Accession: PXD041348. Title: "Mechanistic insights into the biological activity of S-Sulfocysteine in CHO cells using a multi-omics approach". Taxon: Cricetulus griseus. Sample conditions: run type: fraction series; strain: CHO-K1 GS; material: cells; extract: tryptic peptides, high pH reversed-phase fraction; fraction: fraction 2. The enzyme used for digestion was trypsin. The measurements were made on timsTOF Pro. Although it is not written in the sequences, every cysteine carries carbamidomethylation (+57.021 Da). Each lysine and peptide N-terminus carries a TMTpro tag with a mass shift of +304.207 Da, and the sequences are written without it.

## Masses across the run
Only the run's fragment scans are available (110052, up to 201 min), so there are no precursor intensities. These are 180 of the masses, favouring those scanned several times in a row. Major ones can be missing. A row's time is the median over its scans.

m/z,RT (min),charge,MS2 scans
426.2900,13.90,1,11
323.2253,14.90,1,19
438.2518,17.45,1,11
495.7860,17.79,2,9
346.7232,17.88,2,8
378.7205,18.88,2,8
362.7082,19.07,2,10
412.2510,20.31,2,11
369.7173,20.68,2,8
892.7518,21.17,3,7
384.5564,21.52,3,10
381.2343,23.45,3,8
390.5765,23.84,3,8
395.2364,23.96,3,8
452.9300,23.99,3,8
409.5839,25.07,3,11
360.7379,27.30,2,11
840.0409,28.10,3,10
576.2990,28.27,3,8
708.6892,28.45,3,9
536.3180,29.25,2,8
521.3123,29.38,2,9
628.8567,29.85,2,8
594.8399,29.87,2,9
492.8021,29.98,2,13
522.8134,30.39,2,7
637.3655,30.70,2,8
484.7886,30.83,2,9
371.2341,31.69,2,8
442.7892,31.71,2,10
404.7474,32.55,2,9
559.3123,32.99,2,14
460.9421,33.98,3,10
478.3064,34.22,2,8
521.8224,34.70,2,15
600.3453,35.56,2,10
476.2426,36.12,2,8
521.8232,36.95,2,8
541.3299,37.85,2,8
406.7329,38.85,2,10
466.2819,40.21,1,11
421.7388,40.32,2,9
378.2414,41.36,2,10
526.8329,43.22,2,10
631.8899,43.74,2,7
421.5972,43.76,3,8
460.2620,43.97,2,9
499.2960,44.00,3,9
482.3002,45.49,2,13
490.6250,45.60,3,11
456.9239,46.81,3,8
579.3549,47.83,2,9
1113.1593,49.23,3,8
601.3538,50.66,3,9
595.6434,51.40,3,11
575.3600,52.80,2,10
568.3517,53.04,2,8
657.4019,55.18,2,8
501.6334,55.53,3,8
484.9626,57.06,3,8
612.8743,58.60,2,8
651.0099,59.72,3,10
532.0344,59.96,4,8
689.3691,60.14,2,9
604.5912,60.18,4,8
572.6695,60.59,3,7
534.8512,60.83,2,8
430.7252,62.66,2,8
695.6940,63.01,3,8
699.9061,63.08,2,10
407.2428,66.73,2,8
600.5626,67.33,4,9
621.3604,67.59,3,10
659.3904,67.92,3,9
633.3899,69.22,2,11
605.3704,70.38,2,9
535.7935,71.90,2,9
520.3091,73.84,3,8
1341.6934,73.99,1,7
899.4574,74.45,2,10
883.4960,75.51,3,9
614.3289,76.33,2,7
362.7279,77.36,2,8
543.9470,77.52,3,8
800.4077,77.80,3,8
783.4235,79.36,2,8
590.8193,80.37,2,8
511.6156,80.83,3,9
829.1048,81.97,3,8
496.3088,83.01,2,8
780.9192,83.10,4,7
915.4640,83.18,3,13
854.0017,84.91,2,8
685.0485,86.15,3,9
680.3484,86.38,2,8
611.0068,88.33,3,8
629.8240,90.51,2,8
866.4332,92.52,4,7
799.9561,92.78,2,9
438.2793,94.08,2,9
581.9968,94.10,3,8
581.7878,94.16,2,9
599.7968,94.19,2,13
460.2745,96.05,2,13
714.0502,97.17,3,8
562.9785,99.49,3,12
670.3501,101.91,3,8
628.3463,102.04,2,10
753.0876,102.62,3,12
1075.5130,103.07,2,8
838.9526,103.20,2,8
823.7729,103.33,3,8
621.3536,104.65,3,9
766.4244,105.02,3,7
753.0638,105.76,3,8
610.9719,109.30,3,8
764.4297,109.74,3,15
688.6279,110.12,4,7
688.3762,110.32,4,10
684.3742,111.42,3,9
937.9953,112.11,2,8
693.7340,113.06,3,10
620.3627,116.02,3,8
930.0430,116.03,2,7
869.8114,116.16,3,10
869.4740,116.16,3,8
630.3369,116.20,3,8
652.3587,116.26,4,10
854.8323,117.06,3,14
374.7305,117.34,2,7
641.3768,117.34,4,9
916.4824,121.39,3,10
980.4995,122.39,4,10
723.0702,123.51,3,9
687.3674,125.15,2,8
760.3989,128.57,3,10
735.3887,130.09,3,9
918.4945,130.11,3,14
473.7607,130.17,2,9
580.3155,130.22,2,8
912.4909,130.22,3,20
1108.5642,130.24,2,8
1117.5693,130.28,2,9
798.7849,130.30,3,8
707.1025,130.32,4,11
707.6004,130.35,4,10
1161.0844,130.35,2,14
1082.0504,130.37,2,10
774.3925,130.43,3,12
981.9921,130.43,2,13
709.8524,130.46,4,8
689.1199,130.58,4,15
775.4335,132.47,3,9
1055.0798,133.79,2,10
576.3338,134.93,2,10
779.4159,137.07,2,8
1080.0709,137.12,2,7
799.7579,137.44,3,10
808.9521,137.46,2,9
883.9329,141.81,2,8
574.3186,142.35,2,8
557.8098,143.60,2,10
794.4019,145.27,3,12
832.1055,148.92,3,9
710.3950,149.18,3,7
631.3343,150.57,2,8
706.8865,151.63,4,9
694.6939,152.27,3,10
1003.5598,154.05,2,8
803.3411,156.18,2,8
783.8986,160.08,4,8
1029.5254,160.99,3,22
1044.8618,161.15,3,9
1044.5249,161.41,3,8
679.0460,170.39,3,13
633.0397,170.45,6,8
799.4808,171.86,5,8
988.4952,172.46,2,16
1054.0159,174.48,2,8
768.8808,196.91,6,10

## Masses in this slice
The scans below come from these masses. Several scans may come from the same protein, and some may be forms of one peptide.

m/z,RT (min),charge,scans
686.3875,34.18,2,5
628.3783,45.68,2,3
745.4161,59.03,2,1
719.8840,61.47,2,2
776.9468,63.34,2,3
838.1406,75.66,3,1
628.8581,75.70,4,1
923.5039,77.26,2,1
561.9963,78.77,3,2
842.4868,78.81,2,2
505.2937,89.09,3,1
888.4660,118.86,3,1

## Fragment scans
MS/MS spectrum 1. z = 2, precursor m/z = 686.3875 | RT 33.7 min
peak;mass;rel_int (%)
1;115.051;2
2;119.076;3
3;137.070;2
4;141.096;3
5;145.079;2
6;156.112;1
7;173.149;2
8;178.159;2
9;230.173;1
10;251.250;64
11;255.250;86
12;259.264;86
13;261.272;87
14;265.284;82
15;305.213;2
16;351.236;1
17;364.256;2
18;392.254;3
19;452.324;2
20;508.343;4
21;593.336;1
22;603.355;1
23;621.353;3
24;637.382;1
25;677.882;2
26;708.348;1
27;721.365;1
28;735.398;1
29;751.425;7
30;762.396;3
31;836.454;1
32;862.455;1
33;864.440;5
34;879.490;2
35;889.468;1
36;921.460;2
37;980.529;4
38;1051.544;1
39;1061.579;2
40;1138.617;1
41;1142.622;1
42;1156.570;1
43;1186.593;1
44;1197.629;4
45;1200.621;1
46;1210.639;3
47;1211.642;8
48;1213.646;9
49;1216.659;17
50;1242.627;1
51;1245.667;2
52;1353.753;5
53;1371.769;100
Candidate peptides:
  STQNEGK (confidence 0.90)
Protein: SH3 and PX domain-containing protein 2A (Sh3pxd2a, A0A8C2QLR4)
Annotation: {"1371.77": "p", "751.43": "y4", "864.44": "b5", "980.53": "y6", "508.34": "y2", "621.35": "b3", "392.25": "b1", "305.21": "tag ion", "879.49": "y5", "921.46": "b6", "364.26": "a1", "677.88": "p-NH3(2+)", "735.40": "b4", "637.38": "y3", "862.46": "y5-NH3"}

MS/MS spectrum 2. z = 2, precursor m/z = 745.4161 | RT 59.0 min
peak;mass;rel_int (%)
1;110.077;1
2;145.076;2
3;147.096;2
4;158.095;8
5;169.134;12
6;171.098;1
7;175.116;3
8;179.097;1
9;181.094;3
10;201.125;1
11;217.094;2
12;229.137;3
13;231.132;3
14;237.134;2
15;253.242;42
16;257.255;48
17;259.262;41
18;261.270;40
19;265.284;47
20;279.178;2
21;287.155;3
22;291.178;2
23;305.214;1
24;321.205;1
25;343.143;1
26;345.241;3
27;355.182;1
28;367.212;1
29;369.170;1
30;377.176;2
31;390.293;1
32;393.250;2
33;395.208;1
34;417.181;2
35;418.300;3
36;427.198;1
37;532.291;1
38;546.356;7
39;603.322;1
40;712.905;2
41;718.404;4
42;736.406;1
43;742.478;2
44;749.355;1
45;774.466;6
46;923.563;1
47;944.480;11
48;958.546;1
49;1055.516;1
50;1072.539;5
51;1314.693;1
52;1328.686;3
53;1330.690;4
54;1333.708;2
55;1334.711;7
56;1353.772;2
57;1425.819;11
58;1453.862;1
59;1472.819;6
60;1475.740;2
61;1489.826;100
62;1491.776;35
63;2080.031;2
Candidate peptides:
  LQPVSEQQTR (confidence 0.90)
Protein: A-kinase anchor protein 9 isoform X13 (Akap9, A0A9J7F564)
Annotation: {"1489.83": "p", "944.48": "y8", "158.10": "y1-NH3", "546.36": "b2", "1072.54": "y9", "418.30": "b1", "175.12": "y1", "742.48": "b4", "1055.52": "y9-NH3", "736.41": "p-H2O(2+)", "532.29": "y4", "305.21": "tag ion", "958.55": "b6"}

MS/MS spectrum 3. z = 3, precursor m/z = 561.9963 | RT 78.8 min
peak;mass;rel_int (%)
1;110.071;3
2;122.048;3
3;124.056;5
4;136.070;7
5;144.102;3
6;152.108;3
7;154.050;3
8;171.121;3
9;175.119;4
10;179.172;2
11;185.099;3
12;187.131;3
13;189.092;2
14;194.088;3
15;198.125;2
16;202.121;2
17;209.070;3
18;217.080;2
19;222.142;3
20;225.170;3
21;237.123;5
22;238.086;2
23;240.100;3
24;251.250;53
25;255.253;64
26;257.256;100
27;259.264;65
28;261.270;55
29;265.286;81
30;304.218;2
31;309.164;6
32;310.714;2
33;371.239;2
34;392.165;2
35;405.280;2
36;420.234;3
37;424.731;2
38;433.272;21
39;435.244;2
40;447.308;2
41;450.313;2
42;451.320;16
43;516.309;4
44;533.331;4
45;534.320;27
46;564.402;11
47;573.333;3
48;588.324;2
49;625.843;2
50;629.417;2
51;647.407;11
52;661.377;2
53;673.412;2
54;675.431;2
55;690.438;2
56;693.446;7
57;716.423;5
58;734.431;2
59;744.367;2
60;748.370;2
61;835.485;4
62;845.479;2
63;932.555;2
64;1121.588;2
Candidate peptides:
  QTISEQEIK (confidence 0.99)
Protein: A-kinase anchor protein 9 isoform X13 (Akap9, A0A9J7F564)
Annotation: {"534.32": "b2", "433.27": "b1", "451.32": "y1", "647.41": "b3", "564.40": "y2", "693.45": "y3", "716.42": "b4-H2O", "516.31": "b2-H2O", "405.28": "a1", "734.43": "b4", "675.43": "y3-H2O"}

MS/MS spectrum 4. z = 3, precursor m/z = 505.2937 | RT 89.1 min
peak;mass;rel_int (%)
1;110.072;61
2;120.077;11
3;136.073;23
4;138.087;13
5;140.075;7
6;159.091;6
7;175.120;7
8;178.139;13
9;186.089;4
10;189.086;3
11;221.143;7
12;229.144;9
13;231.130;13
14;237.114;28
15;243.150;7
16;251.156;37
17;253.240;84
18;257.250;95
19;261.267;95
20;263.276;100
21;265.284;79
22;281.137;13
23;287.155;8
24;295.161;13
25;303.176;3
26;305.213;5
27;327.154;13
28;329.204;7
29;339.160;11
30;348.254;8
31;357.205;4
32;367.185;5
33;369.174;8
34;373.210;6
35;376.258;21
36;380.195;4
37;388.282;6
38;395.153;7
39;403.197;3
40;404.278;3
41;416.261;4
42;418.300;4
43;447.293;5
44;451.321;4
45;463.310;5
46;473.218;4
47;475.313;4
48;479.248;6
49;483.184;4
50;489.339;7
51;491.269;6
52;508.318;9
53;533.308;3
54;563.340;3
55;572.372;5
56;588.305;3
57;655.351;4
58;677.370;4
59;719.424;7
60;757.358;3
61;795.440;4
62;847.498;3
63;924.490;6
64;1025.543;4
Candidate peptides:
  ALTEELHLQR (confidence 0.90)
Protein: A-kinase anchor protein 9 isoform X13 (Akap9, A0A9J7F564)
Annotation: {"110.07": "immonium H", "376.26": "b1", "348.25": "a1", "719.42": "b4", "489.34": "b2", "175.12": "y1", "924.49": "y7", "305.21": "tag ion", "572.37": "b3-H2O", "416.26": "y3", "1025.54": "y8", "795.44": "y6", "303.18": "y2"}

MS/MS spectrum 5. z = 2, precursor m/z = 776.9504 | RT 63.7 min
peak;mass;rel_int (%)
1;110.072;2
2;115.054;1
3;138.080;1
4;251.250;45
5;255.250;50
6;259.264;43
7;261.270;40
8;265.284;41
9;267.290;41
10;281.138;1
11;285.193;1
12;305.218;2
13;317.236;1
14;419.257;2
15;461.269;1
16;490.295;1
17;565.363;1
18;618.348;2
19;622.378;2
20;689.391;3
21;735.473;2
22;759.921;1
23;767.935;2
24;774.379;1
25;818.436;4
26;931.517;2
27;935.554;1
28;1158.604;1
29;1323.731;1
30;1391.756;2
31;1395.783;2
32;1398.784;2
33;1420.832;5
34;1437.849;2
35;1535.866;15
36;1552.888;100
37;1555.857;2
Candidate peptides:
  NAQAELGKN (confidence 0.90)
Protein: SH3 and PX domain-containing protein 2A (Sh3pxd2a, A0A8C2QLR4)
Annotation: {"1552.89": "p", "1420.83": "b8", "818.44": "b5", "689.39": "b4", "618.35": "b3", "767.94": "p-H2O(2+)", "622.38": "y3", "931.52": "b6", "735.47": "y4", "419.26": "b1", "935.55": "y6", "565.36": "y2", "490.30": "b2"}

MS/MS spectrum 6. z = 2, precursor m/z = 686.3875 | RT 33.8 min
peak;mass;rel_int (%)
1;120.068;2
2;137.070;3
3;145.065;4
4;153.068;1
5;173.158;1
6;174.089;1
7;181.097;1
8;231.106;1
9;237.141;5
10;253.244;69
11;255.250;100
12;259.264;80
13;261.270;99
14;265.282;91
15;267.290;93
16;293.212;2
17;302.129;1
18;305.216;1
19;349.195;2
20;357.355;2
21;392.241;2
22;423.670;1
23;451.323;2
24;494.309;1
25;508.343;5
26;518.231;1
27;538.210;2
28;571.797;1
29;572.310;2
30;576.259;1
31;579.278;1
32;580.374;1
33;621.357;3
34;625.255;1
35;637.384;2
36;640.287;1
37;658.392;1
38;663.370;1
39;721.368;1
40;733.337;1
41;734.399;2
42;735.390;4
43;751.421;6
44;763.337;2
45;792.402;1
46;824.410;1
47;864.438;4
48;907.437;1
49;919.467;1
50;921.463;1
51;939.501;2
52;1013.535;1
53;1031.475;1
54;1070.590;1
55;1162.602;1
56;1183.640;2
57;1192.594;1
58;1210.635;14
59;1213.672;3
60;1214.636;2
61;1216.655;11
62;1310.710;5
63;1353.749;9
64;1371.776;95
Same precursor as scan 1 and at about the same time. Recurring here: that scan's b3, b4, b5, b6, y2, y3 and y4.
Candidate peptides:
  STQNEGK (confidence 0.90)
Protein: SH3 and PX domain-containing protein 2A (Sh3pxd2a, A0A8C2QLR4)
Annotation: {"1371.78": "p", "751.42": "y4", "508.34": "y2", "864.44": "b5", "735.39": "b4", "621.36": "b3", "637.38": "y3", "734.40": "y4-NH3", "392.24": "b1", "451.32": "y1", "305.22": "tag ion", "921.46": "b6"}

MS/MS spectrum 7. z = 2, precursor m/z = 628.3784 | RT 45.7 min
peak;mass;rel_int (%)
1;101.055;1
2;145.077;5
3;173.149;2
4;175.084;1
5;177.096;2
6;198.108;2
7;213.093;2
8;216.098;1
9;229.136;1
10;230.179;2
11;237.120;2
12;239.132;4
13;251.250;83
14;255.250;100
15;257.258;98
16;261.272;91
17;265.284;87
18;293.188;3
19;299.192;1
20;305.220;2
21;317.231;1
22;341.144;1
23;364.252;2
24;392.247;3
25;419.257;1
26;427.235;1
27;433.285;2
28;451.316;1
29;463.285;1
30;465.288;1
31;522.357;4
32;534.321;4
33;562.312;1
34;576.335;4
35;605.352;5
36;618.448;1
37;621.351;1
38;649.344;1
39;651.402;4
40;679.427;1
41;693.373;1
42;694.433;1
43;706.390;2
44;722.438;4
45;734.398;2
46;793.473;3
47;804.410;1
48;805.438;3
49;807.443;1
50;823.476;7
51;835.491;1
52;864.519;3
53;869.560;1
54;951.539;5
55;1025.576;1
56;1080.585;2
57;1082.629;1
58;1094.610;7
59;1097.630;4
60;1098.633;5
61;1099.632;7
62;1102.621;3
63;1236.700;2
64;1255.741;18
Candidate peptides:
  SAAAEAK (confidence 0.90)
Protein: SH3 and PX domain-containing protein 2A (Sh3pxd2a, A0A8C2QLR4)
Annotation: {"605.35": "b4", "534.32": "b3", "651.40": "y3", "722.44": "y4", "522.36": "y2", "805.44": "b6", "864.52": "y6", "793.47": "y5", "392.25": "b1", "734.40": "b5", "364.25": "a1", "451.32": "y1", "463.29": "b2"}

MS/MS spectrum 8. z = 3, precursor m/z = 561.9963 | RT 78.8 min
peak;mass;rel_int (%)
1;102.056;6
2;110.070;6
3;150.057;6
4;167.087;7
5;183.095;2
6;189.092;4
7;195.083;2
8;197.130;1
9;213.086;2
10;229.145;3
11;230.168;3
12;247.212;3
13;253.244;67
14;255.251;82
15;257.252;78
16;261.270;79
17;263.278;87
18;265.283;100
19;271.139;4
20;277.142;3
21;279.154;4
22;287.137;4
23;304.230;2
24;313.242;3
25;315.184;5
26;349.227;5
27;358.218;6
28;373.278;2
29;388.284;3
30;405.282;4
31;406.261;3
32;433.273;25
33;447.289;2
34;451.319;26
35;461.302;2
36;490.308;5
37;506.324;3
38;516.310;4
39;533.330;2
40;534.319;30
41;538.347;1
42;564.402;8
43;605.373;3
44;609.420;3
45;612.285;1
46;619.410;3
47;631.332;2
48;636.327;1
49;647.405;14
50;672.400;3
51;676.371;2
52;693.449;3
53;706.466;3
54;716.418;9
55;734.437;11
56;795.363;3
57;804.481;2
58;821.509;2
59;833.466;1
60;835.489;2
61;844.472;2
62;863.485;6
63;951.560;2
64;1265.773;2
Same precursor as scan 3 and at about the same time. The peaks in common include scan 3's b1, b2, b3, b4, y1, y2 and y3.
Candidate peptides:
  QTISEQEIK (confidence 0.99)
Protein: A-kinase anchor protein 9 isoform X13 (Akap9, A0A9J7F564)
Annotation: {"534.32": "b2", "451.32": "y1", "433.27": "b1", "647.41": "b3", "734.44": "b4", "716.42": "b4-H2O", "564.40": "y2", "863.49": "b5", "102.06": "immonium E", "405.28": "a1", "516.31": "b2-H2O", "693.45": "y3", "506.32": "a2", "619.41": "a3", "835.49": "a5", "804.48": "y4-NH3", "821.51": "y4"}

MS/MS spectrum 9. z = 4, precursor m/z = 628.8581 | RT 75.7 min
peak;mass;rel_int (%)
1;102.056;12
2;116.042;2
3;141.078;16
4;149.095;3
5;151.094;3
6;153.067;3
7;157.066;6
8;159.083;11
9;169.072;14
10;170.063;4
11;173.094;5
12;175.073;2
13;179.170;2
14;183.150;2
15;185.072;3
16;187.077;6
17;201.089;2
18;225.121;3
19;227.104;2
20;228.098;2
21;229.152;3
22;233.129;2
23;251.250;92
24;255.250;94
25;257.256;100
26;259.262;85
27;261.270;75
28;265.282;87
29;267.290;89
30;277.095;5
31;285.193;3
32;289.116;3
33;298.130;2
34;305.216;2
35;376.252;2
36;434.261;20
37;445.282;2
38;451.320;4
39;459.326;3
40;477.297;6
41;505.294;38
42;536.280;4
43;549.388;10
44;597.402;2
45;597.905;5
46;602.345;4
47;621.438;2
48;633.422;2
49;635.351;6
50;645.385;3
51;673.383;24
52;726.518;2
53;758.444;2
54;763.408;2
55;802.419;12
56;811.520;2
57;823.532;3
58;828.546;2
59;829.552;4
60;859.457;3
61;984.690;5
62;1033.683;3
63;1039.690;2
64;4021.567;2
Candidate peptides:
  EAPAEGEGSDAPITKK (confidence 0.90)
Protein: SH3 and PX domain-containing protein 2A (Sh3pxd2a, A0A8C2QLR4)
Annotation: {"505.29": "b2", "673.38": "b4", "434.26": "b1", "102.06": "immonium E", "802.42": "b5", "549.39": "y4(2+)", "477.30": "a2", "597.91": "y5(2+)", "602.35": "b3", "451.32": "y1", "859.46": "b6", "645.39": "a4", "305.22": "tag ion", "633.42": "y6(2+)"}

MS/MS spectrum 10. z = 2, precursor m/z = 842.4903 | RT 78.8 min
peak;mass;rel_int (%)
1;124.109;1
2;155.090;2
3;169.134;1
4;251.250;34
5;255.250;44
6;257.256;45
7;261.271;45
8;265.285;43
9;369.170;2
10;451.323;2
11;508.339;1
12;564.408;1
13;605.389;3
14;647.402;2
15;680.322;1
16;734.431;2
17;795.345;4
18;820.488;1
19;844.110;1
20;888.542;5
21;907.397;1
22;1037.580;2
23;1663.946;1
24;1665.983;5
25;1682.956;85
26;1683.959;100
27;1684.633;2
Same neutral mass as scan 3, at another charge and at about the same time. Recurring here: scan 3's b3, b4, y1 and y2.
Candidate peptides:
  QTISEQEIK (confidence 0.90)
Protein: A-kinase anchor protein 9 isoform X13 (Akap9, A0A9J7F564)
Annotation: {"647.40": "b3", "1037.58": "y6", "451.32": "y1", "734.43": "b4", "564.41": "y2"}

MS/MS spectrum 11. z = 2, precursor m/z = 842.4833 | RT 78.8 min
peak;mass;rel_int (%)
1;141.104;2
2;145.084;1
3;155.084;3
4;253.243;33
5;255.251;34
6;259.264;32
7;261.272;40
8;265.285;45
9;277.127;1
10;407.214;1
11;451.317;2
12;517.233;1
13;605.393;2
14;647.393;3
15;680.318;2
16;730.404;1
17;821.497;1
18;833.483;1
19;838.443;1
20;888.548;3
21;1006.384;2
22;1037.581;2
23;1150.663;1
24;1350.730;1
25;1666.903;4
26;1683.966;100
Same precursor as scan 10 and at about the same time. The peaks in common include scan 10's b3, y1 and y6.
Candidate peptides:
  QTISEQEIK (confidence 0.90)
Protein: A-kinase anchor protein 9 isoform X13 (Akap9, A0A9J7F564)
Annotation: {"1683.97": "p", "647.39": "b3", "1037.58": "y6", "451.32": "y1", "821.50": "y4", "833.48": "p-H2O(2+)", "1150.66": "y7"}

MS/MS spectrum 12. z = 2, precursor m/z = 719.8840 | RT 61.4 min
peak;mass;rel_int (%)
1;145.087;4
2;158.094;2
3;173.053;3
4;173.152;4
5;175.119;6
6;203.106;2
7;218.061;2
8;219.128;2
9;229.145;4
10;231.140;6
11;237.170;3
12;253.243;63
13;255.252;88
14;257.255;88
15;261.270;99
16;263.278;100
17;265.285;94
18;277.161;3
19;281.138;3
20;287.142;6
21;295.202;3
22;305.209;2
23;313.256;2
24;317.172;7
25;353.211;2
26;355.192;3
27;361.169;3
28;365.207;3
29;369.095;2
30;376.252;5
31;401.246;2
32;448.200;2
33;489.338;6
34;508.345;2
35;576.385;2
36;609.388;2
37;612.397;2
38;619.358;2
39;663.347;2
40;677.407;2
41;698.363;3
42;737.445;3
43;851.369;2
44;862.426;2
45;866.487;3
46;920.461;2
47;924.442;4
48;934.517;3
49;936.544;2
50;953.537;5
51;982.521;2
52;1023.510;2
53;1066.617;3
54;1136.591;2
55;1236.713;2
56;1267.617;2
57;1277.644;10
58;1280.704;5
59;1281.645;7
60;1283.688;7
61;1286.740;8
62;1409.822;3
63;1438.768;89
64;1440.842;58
Candidate peptides:
  ATCGTEVLQR (confidence 0.90)
Protein: A-kinase anchor protein 9 isoform X13 (Akap9, A0A9J7F564)
Annotation: {"1438.77": "p", "175.12": "y1", "376.25": "b1", "924.44": "b6", "1136.59": "b8", "1023.51": "b7", "158.09": "y1-NH3"}

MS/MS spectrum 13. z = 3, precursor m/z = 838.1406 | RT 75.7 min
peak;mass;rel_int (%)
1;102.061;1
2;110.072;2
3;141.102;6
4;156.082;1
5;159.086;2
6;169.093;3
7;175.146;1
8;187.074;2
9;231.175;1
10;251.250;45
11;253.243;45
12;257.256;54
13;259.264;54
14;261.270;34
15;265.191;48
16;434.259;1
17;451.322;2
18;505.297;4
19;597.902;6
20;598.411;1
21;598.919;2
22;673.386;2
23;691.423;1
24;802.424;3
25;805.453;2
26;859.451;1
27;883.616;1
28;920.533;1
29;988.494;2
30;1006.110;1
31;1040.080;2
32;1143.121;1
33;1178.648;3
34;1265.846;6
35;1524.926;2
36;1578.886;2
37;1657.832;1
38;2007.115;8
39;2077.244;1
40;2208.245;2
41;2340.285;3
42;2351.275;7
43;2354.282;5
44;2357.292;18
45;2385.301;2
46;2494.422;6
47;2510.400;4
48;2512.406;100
Same neutral mass as scan 9, at another charge and at about the same time. The peaks in common include that scan's b1, b2, b4, b5, b6, y1 and y5(2+).
Candidate peptides:
  EAPAEGEGSDAPITKK (confidence 0.90)
Protein: SH3 and PX domain-containing protein 2A (Sh3pxd2a, A0A8C2QLR4)
Annotation: {"2512.41": "p", "1265.85": "y6", "597.90": "y5(2+)", "505.30": "b2", "802.42": "b5", "451.32": "y1", "673.39": "b4", "988.49": "b7", "1524.93": "y9", "1040.08": "y15(2+)", "883.62": "y2", "434.26": "b1", "859.45": "b6"}

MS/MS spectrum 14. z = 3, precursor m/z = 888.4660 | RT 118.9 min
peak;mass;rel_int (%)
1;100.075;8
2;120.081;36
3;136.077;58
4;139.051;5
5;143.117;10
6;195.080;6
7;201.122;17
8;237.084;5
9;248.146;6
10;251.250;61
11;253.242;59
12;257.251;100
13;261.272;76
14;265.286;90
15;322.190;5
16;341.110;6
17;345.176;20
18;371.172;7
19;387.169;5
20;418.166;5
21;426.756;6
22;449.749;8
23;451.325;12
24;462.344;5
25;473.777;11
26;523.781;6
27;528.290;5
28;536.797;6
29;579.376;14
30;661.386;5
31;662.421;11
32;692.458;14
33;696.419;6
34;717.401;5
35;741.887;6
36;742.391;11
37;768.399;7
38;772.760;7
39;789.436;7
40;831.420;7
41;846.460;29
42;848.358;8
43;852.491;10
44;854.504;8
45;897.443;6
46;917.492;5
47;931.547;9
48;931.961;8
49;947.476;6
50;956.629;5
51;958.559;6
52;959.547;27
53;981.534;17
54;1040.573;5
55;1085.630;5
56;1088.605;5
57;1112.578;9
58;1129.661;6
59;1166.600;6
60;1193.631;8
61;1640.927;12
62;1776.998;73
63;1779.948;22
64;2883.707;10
Candidate peptides:
  VQEQGIEYQTAMECLQK (confidence 0.90)
Protein: A-kinase anchor protein 9 isoform X13 (Akap9, A0A9J7F564)
Annotation: {"136.08": "immonium Y", "846.46": "b5", "959.55": "b6", "981.53": "y5", "579.38": "y2", "692.46": "y3", "451.33": "y1", "852.49": "y4", "931.55": "a6", "1112.58": "y6", "789.44": "b4", "1166.60": "y7-NH3", "426.76": "y4(2+)", "1088.61": "b7", "661.39": "b3"}

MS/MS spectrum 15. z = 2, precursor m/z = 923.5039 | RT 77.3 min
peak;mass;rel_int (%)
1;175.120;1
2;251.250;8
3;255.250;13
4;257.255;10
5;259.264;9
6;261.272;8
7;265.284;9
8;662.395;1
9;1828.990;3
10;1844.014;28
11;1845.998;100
Candidate peptides:
  AASQGSESPLLPTQR (confidence 0.60)
Protein: SH3 and PX domain-containing protein 2A (Sh3pxd2a, A0A8C2QLR4), if the peptide is right
Annotation: {"1846.00": "p", "175.12": "y1"}

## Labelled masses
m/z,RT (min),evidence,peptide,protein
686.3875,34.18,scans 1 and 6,STQNEGK,Sh3pxd2a
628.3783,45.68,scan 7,SAAAEAK,Sh3pxd2a
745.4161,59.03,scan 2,LQPVSEQQTR,Akap9
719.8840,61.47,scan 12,ATCGTEVLQR,Akap9
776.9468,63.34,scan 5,NAQAELGKN,Sh3pxd2a
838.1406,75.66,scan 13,EAPAEGEGSDAPITKK,Sh3pxd2a
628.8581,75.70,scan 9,EAPAEGEGSDAPITKK,Sh3pxd2a
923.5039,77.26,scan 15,AASQGSESPLLPTQR (uncertain),"Sh3pxd2a, if the peptide is right"
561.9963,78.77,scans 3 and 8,QTISEQEIK,Akap9
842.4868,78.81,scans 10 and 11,QTISEQEIK,Akap9
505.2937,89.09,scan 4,ALTEELHLQR,Akap9
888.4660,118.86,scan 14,VQEQGIEYQTAMECLQK,Akap9

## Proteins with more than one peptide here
- Scans 1, 5, 6, 7, 9 and 13: 4 peptides of SH3 and PX domain-containing protein 2A (Sh3pxd2a, A0A8C2QLR4). These scans cover residues 360-375, 675-683, 908-914 and 1015-1021 of its 1125 residues. Scan 15 may belong here too.
- Scans 2, 3, 4, 8, 10, 11, 12 and 14: 5 peptides of A-kinase anchor protein 9 isoform X13 (Akap9, A0A9J7F564). These scans cover residues 157-166, 530-538, 876-885, 1940-1949 and 2887-2903 of its 3715 residues.